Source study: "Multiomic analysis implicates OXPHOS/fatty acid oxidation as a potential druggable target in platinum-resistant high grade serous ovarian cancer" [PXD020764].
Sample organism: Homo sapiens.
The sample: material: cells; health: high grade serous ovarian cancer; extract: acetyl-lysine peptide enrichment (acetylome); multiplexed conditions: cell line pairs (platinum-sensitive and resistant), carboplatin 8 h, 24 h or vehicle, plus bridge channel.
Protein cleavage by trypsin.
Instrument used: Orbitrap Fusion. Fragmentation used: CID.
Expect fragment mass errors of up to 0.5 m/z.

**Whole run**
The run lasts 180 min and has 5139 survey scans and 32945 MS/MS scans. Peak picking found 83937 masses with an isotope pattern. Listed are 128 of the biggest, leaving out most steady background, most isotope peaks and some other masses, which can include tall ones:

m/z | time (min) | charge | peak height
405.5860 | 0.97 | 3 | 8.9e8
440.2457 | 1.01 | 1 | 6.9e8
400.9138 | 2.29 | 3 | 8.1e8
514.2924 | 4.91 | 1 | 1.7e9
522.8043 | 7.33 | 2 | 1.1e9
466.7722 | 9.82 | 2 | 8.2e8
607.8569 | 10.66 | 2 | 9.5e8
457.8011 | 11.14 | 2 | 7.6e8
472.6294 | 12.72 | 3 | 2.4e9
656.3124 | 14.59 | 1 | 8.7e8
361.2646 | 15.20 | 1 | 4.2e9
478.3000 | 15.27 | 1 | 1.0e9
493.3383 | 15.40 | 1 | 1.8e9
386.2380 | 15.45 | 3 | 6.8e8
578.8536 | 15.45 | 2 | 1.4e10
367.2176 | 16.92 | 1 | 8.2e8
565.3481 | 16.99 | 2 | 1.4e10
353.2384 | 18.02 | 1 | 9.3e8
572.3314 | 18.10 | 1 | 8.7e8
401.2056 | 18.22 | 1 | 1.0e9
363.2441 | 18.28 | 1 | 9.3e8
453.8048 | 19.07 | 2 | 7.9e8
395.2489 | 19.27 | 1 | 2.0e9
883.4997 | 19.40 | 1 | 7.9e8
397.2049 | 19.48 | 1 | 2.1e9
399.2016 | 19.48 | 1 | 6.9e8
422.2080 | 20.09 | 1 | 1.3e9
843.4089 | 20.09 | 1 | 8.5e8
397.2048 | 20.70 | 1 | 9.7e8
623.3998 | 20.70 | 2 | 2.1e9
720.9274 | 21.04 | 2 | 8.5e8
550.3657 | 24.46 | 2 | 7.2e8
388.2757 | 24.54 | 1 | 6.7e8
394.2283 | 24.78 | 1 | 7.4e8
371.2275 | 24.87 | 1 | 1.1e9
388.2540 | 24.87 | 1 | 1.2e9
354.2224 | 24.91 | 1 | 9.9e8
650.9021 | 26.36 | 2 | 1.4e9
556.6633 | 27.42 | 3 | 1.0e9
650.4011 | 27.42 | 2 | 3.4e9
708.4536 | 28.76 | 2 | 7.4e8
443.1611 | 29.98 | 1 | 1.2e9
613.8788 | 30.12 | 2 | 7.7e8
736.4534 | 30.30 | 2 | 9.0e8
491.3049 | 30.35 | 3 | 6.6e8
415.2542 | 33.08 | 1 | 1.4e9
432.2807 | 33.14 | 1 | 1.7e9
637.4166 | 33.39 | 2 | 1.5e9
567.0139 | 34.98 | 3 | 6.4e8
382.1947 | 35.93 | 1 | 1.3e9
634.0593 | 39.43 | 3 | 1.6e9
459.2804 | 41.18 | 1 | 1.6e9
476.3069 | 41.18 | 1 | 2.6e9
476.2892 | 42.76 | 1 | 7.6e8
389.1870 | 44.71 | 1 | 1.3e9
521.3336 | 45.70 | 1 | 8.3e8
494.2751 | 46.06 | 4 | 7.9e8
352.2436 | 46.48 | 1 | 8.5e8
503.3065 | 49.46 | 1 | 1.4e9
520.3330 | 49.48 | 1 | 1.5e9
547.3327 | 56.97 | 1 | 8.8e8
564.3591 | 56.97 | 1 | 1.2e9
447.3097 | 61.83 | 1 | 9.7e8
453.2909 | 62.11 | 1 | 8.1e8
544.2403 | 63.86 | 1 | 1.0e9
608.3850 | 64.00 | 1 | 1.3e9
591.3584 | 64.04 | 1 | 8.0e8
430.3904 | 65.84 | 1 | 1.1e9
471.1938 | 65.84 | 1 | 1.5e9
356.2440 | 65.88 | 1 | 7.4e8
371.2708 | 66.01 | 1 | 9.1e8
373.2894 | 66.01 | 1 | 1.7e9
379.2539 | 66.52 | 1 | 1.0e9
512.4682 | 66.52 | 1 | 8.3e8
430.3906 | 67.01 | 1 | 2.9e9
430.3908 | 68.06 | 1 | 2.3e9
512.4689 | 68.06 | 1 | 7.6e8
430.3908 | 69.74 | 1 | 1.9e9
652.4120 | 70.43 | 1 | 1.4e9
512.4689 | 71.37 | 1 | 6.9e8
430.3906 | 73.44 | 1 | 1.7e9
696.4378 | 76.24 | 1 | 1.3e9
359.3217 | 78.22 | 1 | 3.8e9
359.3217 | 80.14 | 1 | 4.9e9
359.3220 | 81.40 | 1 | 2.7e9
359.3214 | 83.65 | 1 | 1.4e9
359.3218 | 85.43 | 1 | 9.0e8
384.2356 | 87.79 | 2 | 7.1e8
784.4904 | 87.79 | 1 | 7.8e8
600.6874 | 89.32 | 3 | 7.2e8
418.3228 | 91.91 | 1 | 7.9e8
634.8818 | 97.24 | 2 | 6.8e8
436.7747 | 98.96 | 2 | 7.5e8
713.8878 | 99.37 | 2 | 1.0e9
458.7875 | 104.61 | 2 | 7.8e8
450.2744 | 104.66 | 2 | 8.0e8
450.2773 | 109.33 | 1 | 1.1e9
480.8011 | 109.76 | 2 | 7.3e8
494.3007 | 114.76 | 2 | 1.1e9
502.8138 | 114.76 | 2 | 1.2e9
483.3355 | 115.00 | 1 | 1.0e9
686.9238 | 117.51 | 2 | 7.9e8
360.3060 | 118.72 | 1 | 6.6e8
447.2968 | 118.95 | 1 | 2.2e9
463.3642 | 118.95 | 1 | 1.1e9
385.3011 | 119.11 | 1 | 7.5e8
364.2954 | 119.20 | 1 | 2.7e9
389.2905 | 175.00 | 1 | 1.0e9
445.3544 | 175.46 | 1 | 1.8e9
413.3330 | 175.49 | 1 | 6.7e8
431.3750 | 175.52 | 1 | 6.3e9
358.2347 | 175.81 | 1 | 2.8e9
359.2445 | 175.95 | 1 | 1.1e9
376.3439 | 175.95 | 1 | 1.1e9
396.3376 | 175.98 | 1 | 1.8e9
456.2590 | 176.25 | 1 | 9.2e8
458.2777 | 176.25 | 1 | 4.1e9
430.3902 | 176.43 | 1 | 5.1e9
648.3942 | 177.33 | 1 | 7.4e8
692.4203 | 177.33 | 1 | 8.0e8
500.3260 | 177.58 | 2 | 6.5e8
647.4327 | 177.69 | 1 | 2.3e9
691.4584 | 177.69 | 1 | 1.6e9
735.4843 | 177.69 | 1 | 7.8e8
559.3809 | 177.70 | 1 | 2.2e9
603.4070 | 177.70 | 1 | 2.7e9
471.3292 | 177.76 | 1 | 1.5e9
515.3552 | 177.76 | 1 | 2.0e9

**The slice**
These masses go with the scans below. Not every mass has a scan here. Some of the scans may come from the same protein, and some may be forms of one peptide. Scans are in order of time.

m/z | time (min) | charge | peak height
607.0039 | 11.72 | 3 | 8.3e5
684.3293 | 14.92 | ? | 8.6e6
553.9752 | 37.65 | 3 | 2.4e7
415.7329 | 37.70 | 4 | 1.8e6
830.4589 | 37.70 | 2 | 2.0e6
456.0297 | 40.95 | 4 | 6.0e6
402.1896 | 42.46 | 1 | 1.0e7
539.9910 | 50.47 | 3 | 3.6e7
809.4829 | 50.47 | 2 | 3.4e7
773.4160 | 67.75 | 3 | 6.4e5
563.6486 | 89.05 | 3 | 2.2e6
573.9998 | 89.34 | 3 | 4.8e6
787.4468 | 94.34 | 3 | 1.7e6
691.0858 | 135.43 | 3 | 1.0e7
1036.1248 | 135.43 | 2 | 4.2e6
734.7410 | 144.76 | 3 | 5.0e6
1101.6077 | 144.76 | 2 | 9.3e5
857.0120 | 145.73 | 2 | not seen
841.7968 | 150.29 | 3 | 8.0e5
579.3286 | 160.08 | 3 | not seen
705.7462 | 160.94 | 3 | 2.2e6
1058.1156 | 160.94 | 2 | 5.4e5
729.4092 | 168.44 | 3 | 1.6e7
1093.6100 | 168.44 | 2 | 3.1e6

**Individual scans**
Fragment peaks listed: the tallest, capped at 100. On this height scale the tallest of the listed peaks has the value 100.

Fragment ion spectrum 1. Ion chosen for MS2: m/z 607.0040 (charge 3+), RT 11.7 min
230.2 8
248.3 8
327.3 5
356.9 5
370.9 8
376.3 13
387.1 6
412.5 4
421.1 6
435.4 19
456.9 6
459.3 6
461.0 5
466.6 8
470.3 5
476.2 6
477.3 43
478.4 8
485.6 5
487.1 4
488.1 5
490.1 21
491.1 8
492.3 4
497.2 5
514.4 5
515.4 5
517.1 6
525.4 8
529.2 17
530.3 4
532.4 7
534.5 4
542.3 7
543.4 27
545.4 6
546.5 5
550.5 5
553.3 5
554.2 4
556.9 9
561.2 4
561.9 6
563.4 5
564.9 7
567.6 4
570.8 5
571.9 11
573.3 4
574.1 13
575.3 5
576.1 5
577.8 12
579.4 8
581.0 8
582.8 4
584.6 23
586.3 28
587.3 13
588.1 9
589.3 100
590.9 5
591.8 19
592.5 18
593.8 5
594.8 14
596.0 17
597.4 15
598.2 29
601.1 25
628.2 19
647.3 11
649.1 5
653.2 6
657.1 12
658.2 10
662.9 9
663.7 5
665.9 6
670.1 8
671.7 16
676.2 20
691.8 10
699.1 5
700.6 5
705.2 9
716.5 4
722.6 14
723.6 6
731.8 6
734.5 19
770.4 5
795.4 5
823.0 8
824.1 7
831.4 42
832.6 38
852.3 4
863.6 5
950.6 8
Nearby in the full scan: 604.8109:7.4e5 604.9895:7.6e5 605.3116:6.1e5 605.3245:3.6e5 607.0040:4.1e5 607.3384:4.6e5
Peak assignments: 376.3 y1 +K[TMT6plex], 477.3 y2 +T, 647.3 y3 +K[Acetyl], 734.5 y4 +S, 863.6 y5 +E, 950.6 y6 +S, 514.4 b2 +[TMT6plex]-RQ, 435.4 b5^2 +PEE, 543.4 b7^2 +SE, 671.7 b9^2 +SK[Acetyl], 577.8 b8-H2O^2, 662.9 b9-H2O^2, 722.6 b10^2 or b4-H2O, 601.1 precursor-H2O^3, 478.4 y2 isotope
Candidate peptides:
  [TMT6plex]-RQPEESESK[Acetyl]TK[TMT6plex] | 0.99
From: Protein SON (SON, P18583)

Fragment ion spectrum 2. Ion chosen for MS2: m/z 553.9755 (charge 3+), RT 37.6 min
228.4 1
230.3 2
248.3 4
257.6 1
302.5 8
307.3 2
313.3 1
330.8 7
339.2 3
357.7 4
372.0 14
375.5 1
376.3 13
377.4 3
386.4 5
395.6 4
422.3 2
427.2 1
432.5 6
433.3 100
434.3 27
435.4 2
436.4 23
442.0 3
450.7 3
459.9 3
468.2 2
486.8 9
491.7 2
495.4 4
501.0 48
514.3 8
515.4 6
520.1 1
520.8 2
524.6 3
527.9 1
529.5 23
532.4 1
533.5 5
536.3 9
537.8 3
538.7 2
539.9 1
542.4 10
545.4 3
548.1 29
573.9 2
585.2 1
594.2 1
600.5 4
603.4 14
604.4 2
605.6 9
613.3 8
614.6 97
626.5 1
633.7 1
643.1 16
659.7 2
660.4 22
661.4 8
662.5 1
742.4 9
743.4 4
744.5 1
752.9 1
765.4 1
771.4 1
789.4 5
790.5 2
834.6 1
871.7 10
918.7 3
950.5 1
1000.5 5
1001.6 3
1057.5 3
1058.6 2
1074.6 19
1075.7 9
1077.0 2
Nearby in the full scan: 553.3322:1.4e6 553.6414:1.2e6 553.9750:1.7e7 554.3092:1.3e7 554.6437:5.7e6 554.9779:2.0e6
Peak assignments: 376.3 y1 +K[TMT6plex], 433.3 y2 +G, 603.4 y3 +K[Acetyl], 302.5 y3^2, 660.4 y4 +G, 330.8 y4^2, 789.4 y5 +E, 918.7 y6 +E, 459.9 y6^2, 573.9 y8^2 +VE, 514.3 b2 +[TMT6plex]-FH, 613.3 b3 +V, 307.3 b3^2, 742.4 b4 +E, 372.0 b4^2, 436.4 b5^2 +E, 1000.5 b6 +E, 501.0 b6^2, 1057.5 b7 +G, 529.5 b7^2, 614.6 b8^2 +K[Acetyl], 643.1 b9^2 +G, 450.7 y6-H2O^2, 548.1 precursor-H2O^3, 377.4 y1 isotope, 434.3 y2 isotope, 604.4 y3 isotope, 661.4 y4 isotope, 743.4 b4 isotope, 790.5 y5 isotope, 1001.6 b6 isotope, 1058.6 b7 isotope
Candidate peptides:
  [TMT6plex]-FHVEEEGK[Acetyl]GK[TMT6plex] | 0.99
From: Phosphoglycerate kinase 1 (PGK1, P00558)

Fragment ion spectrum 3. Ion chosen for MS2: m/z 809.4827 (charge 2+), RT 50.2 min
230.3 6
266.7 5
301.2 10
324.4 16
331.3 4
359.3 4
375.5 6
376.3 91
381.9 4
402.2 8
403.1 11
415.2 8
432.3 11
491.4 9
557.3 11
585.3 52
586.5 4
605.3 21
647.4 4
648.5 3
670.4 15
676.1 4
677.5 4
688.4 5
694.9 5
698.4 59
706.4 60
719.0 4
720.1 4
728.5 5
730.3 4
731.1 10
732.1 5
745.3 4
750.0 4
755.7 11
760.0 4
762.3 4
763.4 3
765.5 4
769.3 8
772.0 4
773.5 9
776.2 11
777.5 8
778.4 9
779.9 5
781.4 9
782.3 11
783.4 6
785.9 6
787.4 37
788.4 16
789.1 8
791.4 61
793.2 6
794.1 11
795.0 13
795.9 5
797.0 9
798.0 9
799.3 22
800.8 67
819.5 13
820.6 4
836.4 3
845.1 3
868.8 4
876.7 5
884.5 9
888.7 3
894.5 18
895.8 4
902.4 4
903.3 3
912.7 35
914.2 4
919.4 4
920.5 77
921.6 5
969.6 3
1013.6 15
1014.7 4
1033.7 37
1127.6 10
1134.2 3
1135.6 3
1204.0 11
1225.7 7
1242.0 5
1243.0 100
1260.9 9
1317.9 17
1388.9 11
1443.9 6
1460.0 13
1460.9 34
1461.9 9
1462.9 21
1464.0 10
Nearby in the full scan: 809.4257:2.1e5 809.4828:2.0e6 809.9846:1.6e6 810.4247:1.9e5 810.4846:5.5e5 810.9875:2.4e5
Peak assignments: 376.3 y1 +K[TMT6plex], 491.4 y2 +D, 605.3 y3 +N, 706.4 y4 +T, 819.5 y5 +I, 920.5 y6 +T, 1033.7 y7 +I, 1204.0 y8 +K[Acetyl], 1317.9 y9 +N, 301.2 b1 +[TMT6plex]-A, 415.2 b2 +N, 585.3 b3 +K[Acetyl], 698.4 b4 +I, 799.3 b5 +T, 912.7 b6 +I, 1013.6 b7 +T, 1127.6 b8 +N, 1243.0 b9 +D, 359.3 y1-NH3, 688.4 y4-H2O, 902.4 y6-H2O, 781.4 b5-H2O, 894.5 b6-H2O, 1225.7 b9-NH3, 557.3 a3, 670.4 a4, 800.8 precursor-H2O^2, 586.5 b3 isotope, 820.6 y5 isotope, 921.6 y6 isotope, 1014.7 b7 isotope
Candidate peptides:
  [TMT6plex]-ANK[Acetyl]ITITNDK[TMT6plex] | 0.99
From: Heat shock 70 kDa protein 1A (HSPA1A, P0DMV8) (or a close relative)

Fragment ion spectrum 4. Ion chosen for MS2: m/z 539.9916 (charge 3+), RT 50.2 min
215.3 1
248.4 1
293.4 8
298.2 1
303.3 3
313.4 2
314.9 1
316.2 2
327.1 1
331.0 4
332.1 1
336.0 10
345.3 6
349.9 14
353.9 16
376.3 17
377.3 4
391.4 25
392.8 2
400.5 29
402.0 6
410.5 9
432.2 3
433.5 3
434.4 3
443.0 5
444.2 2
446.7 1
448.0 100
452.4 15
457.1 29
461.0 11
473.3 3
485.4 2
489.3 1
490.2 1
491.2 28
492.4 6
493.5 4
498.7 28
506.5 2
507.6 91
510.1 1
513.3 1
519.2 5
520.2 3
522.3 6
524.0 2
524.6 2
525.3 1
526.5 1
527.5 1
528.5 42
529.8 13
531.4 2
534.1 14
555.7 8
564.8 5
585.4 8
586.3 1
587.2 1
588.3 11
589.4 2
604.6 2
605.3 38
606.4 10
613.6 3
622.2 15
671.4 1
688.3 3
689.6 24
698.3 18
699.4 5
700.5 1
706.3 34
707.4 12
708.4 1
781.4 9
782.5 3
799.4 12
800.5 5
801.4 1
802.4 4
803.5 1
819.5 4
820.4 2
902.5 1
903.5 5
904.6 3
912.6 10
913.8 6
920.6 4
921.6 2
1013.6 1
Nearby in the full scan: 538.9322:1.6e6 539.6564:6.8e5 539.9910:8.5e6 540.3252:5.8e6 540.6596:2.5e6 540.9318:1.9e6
The same neutral mass as scan 3, in a different charge state and at about the same time. Shared peaks include that scan's b5, b6, y1, y2, y3, y4, y5 and y6.
Peak assignments: 376.3 y1 +K[TMT6plex], 491.2 y2 +D, 605.3 y3 +N, 706.3 y4 +T, 353.9 y4^2, 819.5 y5 +I, 410.5 y5^2, 920.6 y6 +T, 461.0 y6^2, 585.4 b3 +[TMT6plex]-ANK[Acetyl], 293.4 b3^2, 698.3 b4 +I, 349.9 b4^2, 799.4 b5 +T, 400.5 b5^2, 912.6 b6 +I, 457.1 b6^2, 507.6 b7^2 +T, 622.2 b9^2 +ND, 473.3 y2-H2O, 588.3 y3-NH3, 688.3 y4-H2O, 802.4 y5-NH3, 903.5 y6-NH3, 781.4 b5-H2O, 391.4 b5-H2O^2, 448.0 b6-H2O^2, 534.1 precursor-H2O^3, 377.3 y1 isotope, 492.4 y2 isotope, 586.3 b3 isotope, 589.4 y3-NH3 isotope, 606.4 y3 isotope, 699.4 b4 isotope, 707.4 y4 isotope, 800.5 b5 isotope, 803.5 y5-NH3 isotope, 820.4 y5 isotope, 904.6 y6-NH3 isotope, 921.6 y6 isotope
Candidate peptides:
  [TMT6plex]-ANK[Acetyl]ITITNDK[TMT6plex] | 0.99
From: Heat shock 70 kDa protein 1A (HSPA1A, P0DMV8) (or a close relative)

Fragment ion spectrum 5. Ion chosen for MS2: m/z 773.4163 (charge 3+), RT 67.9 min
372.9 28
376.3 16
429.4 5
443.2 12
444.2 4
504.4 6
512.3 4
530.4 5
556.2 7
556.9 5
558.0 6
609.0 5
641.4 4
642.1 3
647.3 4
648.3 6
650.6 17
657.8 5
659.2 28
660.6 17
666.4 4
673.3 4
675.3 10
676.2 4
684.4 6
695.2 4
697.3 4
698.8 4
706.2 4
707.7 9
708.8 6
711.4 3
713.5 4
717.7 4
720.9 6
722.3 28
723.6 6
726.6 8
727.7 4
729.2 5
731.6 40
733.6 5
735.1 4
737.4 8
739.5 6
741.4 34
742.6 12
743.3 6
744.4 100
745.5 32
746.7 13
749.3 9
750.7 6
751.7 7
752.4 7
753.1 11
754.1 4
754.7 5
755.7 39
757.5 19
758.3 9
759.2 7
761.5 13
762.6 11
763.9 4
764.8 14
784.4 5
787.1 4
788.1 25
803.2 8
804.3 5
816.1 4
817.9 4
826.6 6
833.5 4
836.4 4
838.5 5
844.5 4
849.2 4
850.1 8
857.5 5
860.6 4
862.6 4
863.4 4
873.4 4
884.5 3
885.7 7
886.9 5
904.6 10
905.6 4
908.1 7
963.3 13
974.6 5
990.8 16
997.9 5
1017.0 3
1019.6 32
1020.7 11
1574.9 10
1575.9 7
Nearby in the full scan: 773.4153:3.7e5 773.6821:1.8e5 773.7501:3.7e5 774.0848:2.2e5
Peak assignments: 376.3 y1 +K[TMT6plex], 744.4 y4 +PTK[Acetyl], 372.9 y4^2, 857.5 y5 +I, 650.6 y9^2, 707.7 y10^2 +D, 675.3 b4, 904.6 b6 +QT, 1019.6 b7 +D, 731.6 b11^2, 1574.9 b12 +I, 788.1 b12^2, 726.6 y4-H2O, 722.3 b11-H2O^2, 676.2 b4 isotope, 727.7 y4-H2O isotope, 745.5 y4 isotope, 905.6 b6 isotope, 1020.7 b7 isotope, 1575.9 b12 isotope
Candidate peptides:
  [TMT6plex]-C[Carbamidomethyl]VSVQTDPTDEIPTK[Acetyl]K[TMT6plex] | 0.99
From: Protein SON (SON, P18583)

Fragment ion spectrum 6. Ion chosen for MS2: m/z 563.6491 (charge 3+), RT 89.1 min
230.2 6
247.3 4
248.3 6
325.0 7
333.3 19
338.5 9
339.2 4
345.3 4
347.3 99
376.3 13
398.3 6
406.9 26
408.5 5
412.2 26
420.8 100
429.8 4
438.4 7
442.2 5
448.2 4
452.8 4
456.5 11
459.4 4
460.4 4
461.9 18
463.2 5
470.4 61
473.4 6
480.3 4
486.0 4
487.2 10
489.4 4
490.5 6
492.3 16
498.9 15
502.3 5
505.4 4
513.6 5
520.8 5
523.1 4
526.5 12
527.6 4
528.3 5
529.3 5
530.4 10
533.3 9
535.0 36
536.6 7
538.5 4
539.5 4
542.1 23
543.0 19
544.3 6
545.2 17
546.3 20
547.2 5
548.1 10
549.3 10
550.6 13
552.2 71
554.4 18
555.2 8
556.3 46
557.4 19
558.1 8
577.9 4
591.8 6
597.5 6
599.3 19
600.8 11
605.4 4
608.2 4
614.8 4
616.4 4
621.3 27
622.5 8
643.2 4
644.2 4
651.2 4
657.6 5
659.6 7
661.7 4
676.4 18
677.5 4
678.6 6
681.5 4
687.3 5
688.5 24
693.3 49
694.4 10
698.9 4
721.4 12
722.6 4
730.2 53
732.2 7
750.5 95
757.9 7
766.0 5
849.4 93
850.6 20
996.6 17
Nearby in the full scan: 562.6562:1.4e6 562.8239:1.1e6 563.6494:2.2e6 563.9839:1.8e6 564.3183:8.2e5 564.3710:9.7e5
Peak assignments: 492.3 y3 +FK[Acetyl]R, 621.3 y4 +E, 750.5 y5 +E, 849.4 y6 +V, 996.6 y7 +F, 498.9 y7^2, 442.2 b2 +[TMT6plex]-LV, 556.3 b3 +N, 693.3 b4 +H, 347.3 b4^2, 420.8 b5^2 +F, 470.4 b6^2 +V, 535.0 b7^2 +E, 599.3 b8^2 +E, 757.9 b10^2 +FK[Acetyl], 676.4 b4-NH3, 557.4 b3 isotope, 677.5 b4-NH3 isotope, 694.4 b4 isotope, 850.6 y6 isotope
Candidate peptides:
  [TMT6plex]-LVNHFVEEFK[Acetyl]R | 0.99
From: Heat shock 70 kDa protein 1A (HSPA1A, P0DMV8)

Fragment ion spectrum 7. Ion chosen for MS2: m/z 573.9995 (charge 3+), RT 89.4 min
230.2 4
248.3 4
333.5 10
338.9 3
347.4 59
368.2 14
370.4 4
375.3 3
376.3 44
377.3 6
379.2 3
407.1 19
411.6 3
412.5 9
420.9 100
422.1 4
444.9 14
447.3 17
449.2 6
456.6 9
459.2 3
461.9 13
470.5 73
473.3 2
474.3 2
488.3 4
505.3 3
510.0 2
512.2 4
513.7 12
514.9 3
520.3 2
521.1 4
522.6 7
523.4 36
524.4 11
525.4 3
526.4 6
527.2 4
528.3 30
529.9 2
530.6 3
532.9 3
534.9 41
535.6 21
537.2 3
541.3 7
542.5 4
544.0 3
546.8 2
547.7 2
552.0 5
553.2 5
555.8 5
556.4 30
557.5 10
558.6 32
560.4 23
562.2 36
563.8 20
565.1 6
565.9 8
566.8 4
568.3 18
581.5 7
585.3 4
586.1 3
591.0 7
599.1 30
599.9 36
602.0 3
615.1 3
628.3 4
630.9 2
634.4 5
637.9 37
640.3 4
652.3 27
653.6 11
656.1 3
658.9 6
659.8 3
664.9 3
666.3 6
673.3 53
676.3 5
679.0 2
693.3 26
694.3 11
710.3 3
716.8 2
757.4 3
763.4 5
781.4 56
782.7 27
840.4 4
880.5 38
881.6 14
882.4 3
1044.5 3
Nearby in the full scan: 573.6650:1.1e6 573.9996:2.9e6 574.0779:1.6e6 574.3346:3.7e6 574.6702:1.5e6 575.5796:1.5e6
Against scan 6, this peptide measures about 31.05 Da heavier. The peaks in common include that scan's b3, b4, b4^2, b5^2, b6^2 and b7^2. Moved by the same mass: scan 6's y3 to 523.4 (y2 here), y4 to 652.3 (y3 here), y5 to 781.4 (y4 here), y6 to 880.5 (y5 here).
Peak assignments: 376.3 y1 +K[TMT6plex], 523.4 y2 +F, 652.3 y3 +E, 781.4 y4 +E, 880.5 y5 +V, 556.4 b3 +[TMT6plex]-LVN, 693.3 b4 +H, 347.4 b4^2, 420.9 b5^2 +F, 470.5 b6^2 +V, 534.9 b7^2 +E, 673.3 b9^2 +EF, 634.4 y3-H2O, 763.4 y4-H2O, 528.3 a3, 568.3 precursor-H2O^3, 377.3 y1 isotope, 524.4 y2 isotope, 557.5 b3 isotope, 694.3 b4 isotope, 881.6 y5 isotope
Candidate peptides:
  [TMT6plex]-LVNHFVEEFK[TMT6plex] | 0.99
From: Heat shock 70 kDa protein 1A (HSPA1A, P0DMV8)

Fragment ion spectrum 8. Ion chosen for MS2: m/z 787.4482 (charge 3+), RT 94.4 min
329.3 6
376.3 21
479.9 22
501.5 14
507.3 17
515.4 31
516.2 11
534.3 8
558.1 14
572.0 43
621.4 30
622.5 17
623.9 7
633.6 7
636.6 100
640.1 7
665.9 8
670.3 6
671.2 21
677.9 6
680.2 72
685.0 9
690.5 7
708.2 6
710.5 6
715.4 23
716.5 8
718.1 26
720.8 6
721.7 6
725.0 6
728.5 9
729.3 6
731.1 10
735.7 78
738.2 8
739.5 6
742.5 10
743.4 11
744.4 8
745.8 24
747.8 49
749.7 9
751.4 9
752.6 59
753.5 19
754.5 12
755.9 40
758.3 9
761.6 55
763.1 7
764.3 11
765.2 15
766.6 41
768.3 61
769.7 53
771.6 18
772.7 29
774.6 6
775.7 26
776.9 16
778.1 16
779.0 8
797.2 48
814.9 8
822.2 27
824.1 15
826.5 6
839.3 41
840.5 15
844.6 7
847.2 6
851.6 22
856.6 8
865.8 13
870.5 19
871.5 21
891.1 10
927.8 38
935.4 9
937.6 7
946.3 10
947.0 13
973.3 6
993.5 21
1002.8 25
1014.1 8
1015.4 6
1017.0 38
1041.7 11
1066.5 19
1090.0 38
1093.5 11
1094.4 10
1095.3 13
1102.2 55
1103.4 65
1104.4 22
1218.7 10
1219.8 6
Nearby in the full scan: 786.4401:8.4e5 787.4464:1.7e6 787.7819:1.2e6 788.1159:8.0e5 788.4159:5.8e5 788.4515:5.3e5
Peak assignments: 376.3 y1 +K[TMT6plex], 507.3 y2 +M, 621.4 y3 +N, 768.3 y4 +F, 839.3 y5 +A, 1002.8 y6 +Y, 1218.7 y8 +ES, 937.6 y12^2, 973.3 y13^2 +A, 1017.0 y14^2 +S, 329.3 b1 +[TMT6plex]-V, 844.6 b4 +SAK[TMT6plex], 479.9 b5^2 +N, 515.4 b6^2 +A, 572.0 b7^2 +L, 636.6 b8^2 +E, 680.2 b9^2 +S, 761.6 b10^2 +Y, 797.2 b11^2 +A, 870.5 b12^2 +F, 927.8 b13^2 +N, 993.5 b14^2 +M, 751.4 y4-NH3, 752.6 b10-H2O^2, 840.5 y5 isotope, 1219.8 y8 isotope
Candidate peptides:
  [TMT6plex]-VSAK[TMT6plex]NALESYAFNMK[TMT6plex] | 0.99
From: Heat shock 70 kDa protein 1A (HSPA1A, P0DMV8)

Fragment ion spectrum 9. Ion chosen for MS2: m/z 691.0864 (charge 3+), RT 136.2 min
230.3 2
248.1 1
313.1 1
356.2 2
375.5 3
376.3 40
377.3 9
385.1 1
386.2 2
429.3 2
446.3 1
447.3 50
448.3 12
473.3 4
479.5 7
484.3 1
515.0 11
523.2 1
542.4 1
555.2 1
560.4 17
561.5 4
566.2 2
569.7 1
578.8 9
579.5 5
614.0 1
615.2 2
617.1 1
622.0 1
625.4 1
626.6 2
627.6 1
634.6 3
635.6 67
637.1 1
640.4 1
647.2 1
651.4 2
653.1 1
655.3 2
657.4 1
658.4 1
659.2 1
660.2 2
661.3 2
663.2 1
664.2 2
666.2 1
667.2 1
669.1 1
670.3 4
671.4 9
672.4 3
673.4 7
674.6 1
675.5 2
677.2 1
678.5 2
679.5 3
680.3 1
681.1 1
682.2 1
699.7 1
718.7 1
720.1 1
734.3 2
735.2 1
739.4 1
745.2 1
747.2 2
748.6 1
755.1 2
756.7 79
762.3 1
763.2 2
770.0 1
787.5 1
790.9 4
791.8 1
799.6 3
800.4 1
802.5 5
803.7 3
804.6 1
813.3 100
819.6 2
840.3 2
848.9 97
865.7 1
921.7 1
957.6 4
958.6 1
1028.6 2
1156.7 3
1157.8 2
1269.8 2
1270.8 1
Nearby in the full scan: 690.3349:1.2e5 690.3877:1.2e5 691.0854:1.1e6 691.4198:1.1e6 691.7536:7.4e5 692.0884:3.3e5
Peak assignments: 376.3 y1 +K[TMT6plex], 447.3 y2 +A, 560.4 y3 +I, 802.5 y5 +LE, 957.6 b6, 1028.6 b7 +A, 515.0 b7^2, 1156.7 b8 +Q, 578.8 b8^2, 1269.8 b9 +L, 635.6 b9^2, 813.3 b12^2 +LEI, 848.9 b13^2 +A, 671.4 y4-H2O, 756.7 b11^2 or y11^2, 377.3 y1 isotope, 448.3 y2 isotope, 561.5 y3 isotope, 958.6 b6 isotope, 1157.8 b8 isotope, 1270.8 b9 isotope
Candidate peptides:
  [TMT6plex]-LTDLDK[Acetyl]AQLLEIAK[TMT6plex] | 0.98
From: Protein SON (SON, P18583)

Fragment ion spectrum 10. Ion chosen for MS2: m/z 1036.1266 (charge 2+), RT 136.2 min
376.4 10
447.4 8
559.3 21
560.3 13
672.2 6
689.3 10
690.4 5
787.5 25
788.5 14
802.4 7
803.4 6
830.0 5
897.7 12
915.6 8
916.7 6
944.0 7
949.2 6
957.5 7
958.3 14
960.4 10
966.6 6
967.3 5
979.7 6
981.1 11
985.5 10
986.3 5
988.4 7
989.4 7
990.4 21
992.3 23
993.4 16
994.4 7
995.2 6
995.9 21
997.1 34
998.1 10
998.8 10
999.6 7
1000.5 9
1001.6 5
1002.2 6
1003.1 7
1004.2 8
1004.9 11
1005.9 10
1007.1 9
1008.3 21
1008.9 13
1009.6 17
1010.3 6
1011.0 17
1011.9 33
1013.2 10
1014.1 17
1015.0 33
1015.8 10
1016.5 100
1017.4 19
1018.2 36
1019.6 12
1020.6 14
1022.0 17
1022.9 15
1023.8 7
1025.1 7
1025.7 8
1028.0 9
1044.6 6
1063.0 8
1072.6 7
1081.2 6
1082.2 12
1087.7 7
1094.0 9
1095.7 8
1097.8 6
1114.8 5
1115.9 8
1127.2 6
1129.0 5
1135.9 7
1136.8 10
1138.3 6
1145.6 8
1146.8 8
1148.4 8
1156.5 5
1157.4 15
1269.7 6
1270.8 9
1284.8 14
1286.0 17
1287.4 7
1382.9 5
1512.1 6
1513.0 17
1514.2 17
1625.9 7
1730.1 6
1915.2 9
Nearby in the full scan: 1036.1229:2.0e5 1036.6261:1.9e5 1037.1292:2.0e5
Same neutral mass as scan 9, at another charge and at about the same time. Shared peaks include that scan's b6, b8, b9, y1, y2 and y5.
Peak assignments: 376.4 y1 +K[TMT6plex], 447.4 y2 +A, 689.3 y4 +EI, 802.4 y5 +L, 915.6 y6 +L, 1114.8 y8 +AQ, 1284.8 y9 +K[Acetyl], 1513.0 y11 +LD, 559.3 b3 +[TMT6plex]-LTD, 787.5 b5 +LD, 957.5 b6 +K[Acetyl], 1156.5 b8 +AQ, 1269.7 b9 +L, 1512.1 b11 +LE, 897.7 y6-H2O, 1025.7 y7-H2O, 1097.8 y8-NH3, 1028.0 precursor-NH3^2, 690.4 y4 isotope, 788.5 b5 isotope, 1514.2 y11 isotope
Candidate peptides:
  [TMT6plex]-LTDLDK[Acetyl]AQLLEIAK[TMT6plex] | 0.99
From: Protein SON (SON, P18583)

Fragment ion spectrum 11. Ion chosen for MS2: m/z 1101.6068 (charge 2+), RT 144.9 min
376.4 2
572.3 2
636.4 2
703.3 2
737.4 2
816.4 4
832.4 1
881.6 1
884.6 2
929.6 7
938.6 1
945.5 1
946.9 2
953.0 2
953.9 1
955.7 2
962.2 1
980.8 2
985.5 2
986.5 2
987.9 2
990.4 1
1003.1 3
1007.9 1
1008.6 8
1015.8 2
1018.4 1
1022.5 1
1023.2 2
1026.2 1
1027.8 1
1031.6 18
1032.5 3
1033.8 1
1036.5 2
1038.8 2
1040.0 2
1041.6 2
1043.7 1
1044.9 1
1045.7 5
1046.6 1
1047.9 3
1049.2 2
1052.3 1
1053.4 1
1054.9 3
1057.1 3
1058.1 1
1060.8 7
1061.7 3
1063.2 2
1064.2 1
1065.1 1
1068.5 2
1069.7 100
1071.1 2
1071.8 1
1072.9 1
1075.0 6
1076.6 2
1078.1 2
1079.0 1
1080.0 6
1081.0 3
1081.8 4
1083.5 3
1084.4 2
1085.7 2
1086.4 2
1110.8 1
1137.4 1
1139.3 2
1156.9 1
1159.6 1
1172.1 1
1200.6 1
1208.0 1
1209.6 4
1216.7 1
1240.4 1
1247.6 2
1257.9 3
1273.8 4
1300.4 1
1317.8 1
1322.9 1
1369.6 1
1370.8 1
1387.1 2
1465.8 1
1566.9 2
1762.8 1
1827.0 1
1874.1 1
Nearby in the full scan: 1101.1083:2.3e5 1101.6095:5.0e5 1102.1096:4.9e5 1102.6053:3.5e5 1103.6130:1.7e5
Peak assignments: 376.4 y1 +K[TMT6plex], 884.6 y5, 955.7 y6 +A, 1273.8 y10, 1387.1 y11 +I, 572.3 b3 +[TMT6plex]-VNE, 703.3 b4 +M, 816.4 b5 +I, 929.6 b6 +I, 986.5 b7 +G, 1085.7 y7-NH3, 1083.5 b9-NH3, 1084.4 b9-NH3 isotope
Candidate peptides:
  [TMT6plex]-VNEMIIGGGM[Oxidation]AFTFLK[TMT6plex] | 0.90
From: Phosphoglycerate kinase 1 (PGK1, P00558)

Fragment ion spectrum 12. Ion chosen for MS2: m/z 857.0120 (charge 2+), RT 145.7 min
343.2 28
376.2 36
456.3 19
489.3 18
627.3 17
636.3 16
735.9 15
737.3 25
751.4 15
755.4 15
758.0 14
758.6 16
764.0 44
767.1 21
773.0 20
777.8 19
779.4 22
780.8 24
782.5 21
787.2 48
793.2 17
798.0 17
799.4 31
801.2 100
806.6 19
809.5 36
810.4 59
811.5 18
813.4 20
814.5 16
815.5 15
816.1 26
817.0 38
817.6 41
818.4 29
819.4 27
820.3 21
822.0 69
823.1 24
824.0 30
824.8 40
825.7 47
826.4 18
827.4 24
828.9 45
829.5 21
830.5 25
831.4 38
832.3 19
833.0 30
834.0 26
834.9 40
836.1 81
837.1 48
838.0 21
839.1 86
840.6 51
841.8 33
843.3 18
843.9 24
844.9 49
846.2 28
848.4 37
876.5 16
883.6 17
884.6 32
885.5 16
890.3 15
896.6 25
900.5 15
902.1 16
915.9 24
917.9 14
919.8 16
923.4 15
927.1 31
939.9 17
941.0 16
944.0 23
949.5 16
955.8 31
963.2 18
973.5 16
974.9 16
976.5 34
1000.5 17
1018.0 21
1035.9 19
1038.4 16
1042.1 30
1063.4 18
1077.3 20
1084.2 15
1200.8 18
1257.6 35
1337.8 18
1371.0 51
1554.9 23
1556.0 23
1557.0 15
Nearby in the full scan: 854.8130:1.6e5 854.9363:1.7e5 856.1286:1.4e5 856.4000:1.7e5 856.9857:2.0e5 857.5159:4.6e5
Peak assignments: 376.2 y1 +K[TMT6plex], 489.3 y2 +L, 636.3 y3 +F, 737.3 y4 +T, 884.6 y5 +F, 1257.6 y10, 1371.0 y11 +I, 343.2 b1 +[TMT6plex]-I, 456.3 b2 +I, 627.3 b5 +GGG, 829.5 b7 +MA, 976.5 b8 +F, 1337.8 b11 +TFL, 848.4 precursor-H2O^2, 885.5 y5 isotope
Candidate peptides:
  [TMT6plex]-IIGGGMAFTFLK[TMT6plex] | 0.90
From: Phosphoglycerate kinase 1 (PGK1, P00558)

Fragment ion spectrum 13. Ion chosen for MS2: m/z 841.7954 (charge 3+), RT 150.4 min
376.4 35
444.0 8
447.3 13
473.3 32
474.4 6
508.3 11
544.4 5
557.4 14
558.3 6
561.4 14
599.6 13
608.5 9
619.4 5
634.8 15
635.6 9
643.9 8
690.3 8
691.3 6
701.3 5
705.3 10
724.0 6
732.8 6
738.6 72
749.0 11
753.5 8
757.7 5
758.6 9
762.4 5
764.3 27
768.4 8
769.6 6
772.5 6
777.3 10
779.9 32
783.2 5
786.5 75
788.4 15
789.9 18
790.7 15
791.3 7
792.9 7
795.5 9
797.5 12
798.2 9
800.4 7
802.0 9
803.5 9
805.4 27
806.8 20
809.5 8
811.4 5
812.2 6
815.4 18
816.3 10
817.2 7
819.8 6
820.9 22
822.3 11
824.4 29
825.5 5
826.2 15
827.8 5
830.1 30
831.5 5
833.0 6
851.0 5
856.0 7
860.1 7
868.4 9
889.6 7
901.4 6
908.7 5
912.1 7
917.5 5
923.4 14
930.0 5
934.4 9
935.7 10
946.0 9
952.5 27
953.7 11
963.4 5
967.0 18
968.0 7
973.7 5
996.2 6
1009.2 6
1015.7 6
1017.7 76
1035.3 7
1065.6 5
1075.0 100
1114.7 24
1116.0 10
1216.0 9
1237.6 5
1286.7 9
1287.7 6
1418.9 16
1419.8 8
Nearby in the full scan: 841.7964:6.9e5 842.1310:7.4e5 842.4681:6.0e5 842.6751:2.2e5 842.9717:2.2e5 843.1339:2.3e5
Peak assignments: 376.4 y1 +K[TMT6plex], 447.3 y2 +A, 561.4 y3 +N, 690.3 y4 +E, 805.4 y5 +D, 952.5 y6 +F, 1237.6 y8 +DK[Acetyl], 619.4 y8^2, 705.3 y10^2 +TA, 935.7 y14^2, 557.4 b3 +[TMT6plex]-ITL, 753.5 b5 +PV, 868.4 b6 +D, 1015.7 b7 +F, 1114.7 b8 +V, 608.5 b9^2 +T, 1286.7 b10 +A, 786.5 b12^2 +DK[Acetyl], 860.1 b13^2 +F, 917.5 b14^2 +D, 1075.0 b17^2 +ENA, 788.4 y5-NH3, 599.6 b9-H2O^2, 558.3 b3 isotope, 953.7 y6 isotope, 1287.7 b10 isotope
Candidate peptides:
  [TMT6plex]-ITLPVDFVTADK[Acetyl]FDENAK[TMT6plex] | 0.99
From: Phosphoglycerate kinase 1 (PGK1, P00558)

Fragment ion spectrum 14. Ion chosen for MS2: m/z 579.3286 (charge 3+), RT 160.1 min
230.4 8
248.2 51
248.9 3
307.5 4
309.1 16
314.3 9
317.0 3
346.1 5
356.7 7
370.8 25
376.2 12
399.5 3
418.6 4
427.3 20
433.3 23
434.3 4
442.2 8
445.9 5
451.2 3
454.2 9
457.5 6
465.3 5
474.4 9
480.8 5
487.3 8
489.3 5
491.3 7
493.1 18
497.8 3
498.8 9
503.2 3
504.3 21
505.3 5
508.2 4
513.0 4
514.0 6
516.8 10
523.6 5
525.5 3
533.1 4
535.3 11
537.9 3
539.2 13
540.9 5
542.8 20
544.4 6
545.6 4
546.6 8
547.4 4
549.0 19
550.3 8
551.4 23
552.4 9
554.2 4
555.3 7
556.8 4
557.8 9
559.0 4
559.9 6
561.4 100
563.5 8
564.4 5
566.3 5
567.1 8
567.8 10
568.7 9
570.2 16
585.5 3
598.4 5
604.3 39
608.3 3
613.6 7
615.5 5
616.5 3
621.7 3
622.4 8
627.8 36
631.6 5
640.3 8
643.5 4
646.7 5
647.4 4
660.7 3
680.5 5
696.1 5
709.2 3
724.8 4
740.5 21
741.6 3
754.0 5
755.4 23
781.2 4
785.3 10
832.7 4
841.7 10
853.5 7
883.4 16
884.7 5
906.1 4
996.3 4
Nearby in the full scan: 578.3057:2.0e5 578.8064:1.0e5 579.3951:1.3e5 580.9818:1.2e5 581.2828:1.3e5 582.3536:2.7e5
Peak assignments: 493.1 y4, 640.3 y5 +F, 755.4 y6 +D, 883.4 y7 +Q, 498.8 y8^2 +L, 314.3 b3^2 +[TMT6plex]-VQK[Acetyl], 740.5 b4 +L, 370.8 b4^2, 853.5 b5 +L, 549.0 b7^2 +QD, 433.3 y7-H2O^2, 427.3 b5^2 or y10^3, 622.4 b8^2 or y5-H2O, 741.6 b4 isotope
Candidate peptides:
  [TMT6plex]-VQK[Acetyl]LLQDFFNGR | 0.99
From: Heat shock 70 kDa protein 1A (HSPA1A, P0DMV8)

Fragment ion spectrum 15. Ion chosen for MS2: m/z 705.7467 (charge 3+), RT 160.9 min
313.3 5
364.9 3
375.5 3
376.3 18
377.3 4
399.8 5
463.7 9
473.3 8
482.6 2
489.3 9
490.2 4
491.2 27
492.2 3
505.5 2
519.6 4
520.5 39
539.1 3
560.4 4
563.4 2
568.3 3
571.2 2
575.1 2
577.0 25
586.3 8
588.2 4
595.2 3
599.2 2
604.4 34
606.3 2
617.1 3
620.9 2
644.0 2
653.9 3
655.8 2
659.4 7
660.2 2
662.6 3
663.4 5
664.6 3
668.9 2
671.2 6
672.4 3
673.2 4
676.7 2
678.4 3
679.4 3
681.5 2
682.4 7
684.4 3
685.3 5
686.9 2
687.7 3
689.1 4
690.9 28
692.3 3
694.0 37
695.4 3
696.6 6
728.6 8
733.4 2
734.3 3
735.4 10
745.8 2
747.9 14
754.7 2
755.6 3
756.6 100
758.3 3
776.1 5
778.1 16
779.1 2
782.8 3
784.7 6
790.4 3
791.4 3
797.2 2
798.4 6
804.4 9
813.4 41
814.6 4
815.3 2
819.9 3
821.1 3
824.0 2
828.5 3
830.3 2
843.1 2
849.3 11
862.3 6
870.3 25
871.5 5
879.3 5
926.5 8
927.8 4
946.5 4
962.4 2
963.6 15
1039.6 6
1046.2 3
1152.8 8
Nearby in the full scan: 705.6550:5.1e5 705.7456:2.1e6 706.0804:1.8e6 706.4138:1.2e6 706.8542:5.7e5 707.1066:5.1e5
Peak assignments: 376.3 y1 +K[TMT6plex], 491.2 y2 +D, 604.4 y3 +L, 735.4 y4 +M, 849.3 y5 +N, 963.6 y6 +N, 685.3 b4, 798.4 b5 +I, 926.5 b6 +Q, 463.7 b6^2, 1039.6 b7 +L, 520.5 b7^2, 1152.8 b8 +I, 577.0 b8^2, 690.9 b10^2 +NN, 756.6 b11^2 +M, 813.4 b12^2 +L, 870.3 b13^2 +D, 586.3 y3-H2O or y8-H2O^2, 747.9 b11-NH3^2 or b11-H2O^2, 804.4 b12-H2O^2 or b12-NH3^2, 377.3 y1 isotope, 492.2 y2 isotope
Candidate peptides:
  [TMT6plex]-VADK[Acetyl]IQLINNMLDK[TMT6plex] | 0.99
From: Phosphoglycerate kinase 1 (PGK1, P00558)

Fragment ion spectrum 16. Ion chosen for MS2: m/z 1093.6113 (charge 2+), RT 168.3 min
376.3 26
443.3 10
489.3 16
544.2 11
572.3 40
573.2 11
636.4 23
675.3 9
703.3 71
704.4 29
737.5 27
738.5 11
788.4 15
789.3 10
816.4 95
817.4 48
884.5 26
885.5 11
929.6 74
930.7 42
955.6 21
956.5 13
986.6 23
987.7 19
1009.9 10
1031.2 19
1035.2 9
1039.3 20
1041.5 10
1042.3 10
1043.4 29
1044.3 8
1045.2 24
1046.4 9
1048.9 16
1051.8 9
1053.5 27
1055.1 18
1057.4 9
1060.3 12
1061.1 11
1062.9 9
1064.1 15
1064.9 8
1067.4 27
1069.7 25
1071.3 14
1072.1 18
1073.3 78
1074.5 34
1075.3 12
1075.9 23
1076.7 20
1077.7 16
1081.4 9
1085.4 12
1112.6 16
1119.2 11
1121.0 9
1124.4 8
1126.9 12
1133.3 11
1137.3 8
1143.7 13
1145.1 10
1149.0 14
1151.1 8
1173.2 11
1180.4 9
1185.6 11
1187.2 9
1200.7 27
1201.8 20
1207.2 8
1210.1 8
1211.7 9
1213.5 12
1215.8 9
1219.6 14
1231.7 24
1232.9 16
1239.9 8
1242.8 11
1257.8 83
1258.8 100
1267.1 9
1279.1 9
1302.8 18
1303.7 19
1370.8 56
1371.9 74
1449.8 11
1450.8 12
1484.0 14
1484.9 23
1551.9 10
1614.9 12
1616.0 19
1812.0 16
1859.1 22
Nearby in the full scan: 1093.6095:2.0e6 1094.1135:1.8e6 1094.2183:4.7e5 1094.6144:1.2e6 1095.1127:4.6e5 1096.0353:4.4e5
Relative to scan 11, the neutral mass is about 15.99 Da lighter. Shared peaks include scan 11's b3, b4, b5, b6, b7, y1, y5 and y6. Moved by the same mass: scan 11's y10 to 1257.8, y11 to 1370.8.
Peak assignments: 376.3 y1 +K[TMT6plex], 489.3 y2 +L, 636.4 y3 +F, 737.5 y4 +T, 884.5 y5 +F, 955.6 y6 +A, 1143.7 y8 +GM, 1200.7 y9 +G, 1257.8 y10 +G, 1370.8 y11 +I, 1484.0 y12 +I, 1614.9 y13 +M, 443.3 b2 +[TMT6plex]-VN, 572.3 b3 +E, 703.3 b4 +M, 816.4 b5 +I, 929.6 b6 +I, 986.6 b7 +G, 1231.7 b10 +GGM, 1302.8 b11 +A, 1449.8 b12 +F, 675.3 a4, 788.4 a5, 573.2 b3 isotope, 704.4 b4 isotope, 738.5 y4 isotope, 817.4 b5 isotope, 885.5 y5 isotope, 930.7 b6 isotope, 956.5 y6 isotope, 1201.8 y9 isotope, 1450.8 b12 isotope
Candidate peptides:
  [TMT6plex]-VNEMIIGGGMAFTFLK[TMT6plex] | 0.99
From: Phosphoglycerate kinase 1 (PGK1, P00558)

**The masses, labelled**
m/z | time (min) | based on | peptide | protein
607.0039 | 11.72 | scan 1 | [TMT6plex]-RQPEESESK[Acetyl]TK[TMT6plex] | SON
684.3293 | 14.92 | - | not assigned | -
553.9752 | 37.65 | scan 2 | [TMT6plex]-FHVEEEGK[Acetyl]GK[TMT6plex] | PGK1
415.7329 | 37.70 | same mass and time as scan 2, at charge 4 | [TMT6plex]-FHVEEEGK[Acetyl]GK[TMT6plex] | PGK1
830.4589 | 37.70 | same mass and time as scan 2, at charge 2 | [TMT6plex]-FHVEEEGK[Acetyl]GK[TMT6plex] | PGK1
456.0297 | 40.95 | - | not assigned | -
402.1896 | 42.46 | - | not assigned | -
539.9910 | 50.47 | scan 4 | [TMT6plex]-ANK[Acetyl]ITITNDK[TMT6plex] | HSPA1A (or a close relative)
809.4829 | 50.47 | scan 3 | [TMT6plex]-ANK[Acetyl]ITITNDK[TMT6plex] | HSPA1A (or a close relative)
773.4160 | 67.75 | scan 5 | [TMT6plex]-C[Carbamidomethyl]VSVQTDPTDEIPTK[Acetyl]K[TMT6plex] | SON
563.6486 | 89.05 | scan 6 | [TMT6plex]-LVNHFVEEFK[Acetyl]R | HSPA1A
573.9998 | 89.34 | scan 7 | [TMT6plex]-LVNHFVEEFK[TMT6plex] | HSPA1A
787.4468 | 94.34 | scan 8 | [TMT6plex]-VSAK[TMT6plex]NALESYAFNMK[TMT6plex] | HSPA1A
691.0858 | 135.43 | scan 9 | [TMT6plex]-LTDLDK[Acetyl]AQLLEIAK[TMT6plex] | SON
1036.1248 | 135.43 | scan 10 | [TMT6plex]-LTDLDK[Acetyl]AQLLEIAK[TMT6plex] | SON
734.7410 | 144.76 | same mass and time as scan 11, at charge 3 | [TMT6plex]-VNEMIIGGGM[Oxidation]AFTFLK[TMT6plex] | PGK1
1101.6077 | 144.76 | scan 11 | [TMT6plex]-VNEMIIGGGM[Oxidation]AFTFLK[TMT6plex] | PGK1
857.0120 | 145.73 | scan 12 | [TMT6plex]-IIGGGMAFTFLK[TMT6plex] | PGK1
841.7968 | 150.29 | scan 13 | [TMT6plex]-ITLPVDFVTADK[Acetyl]FDENAK[TMT6plex] | PGK1
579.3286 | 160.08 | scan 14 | [TMT6plex]-VQK[Acetyl]LLQDFFNGR | HSPA1A
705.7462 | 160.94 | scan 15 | [TMT6plex]-VADK[Acetyl]IQLINNMLDK[TMT6plex] | PGK1
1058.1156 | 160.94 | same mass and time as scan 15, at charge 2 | [TMT6plex]-VADK[Acetyl]IQLINNMLDK[TMT6plex] | PGK1
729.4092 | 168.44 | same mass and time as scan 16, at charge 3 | [TMT6plex]-VNEMIIGGGMAFTFLK[TMT6plex] | PGK1
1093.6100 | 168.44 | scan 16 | [TMT6plex]-VNEMIIGGGMAFTFLK[TMT6plex] | PGK1

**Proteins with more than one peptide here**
- Scans 1, 5, 9 and 10: 3 peptides of Protein SON (SON, P18583). These scans cover residues 92-107, 131-141 and 2050-2063 of its 2426 residues.
- Scans 2, 11, 12, 13, 15 and 16: 5 peptides of Phosphoglycerate kinase 1 (PGK1, P00558). These scans cover residues 124-133, 217-246 and 280-297 of its 417 residues.
- Scans 3, 4, 6, 7, 8 and 14: 5 peptides of Heat shock 70 kDa protein 1A (HSPA1A, P0DMV8). These scans cover residues 237-247, 346-357, 498-507 and 536-550 of its 641 residues. 1 of the peptides could also come from a close relative.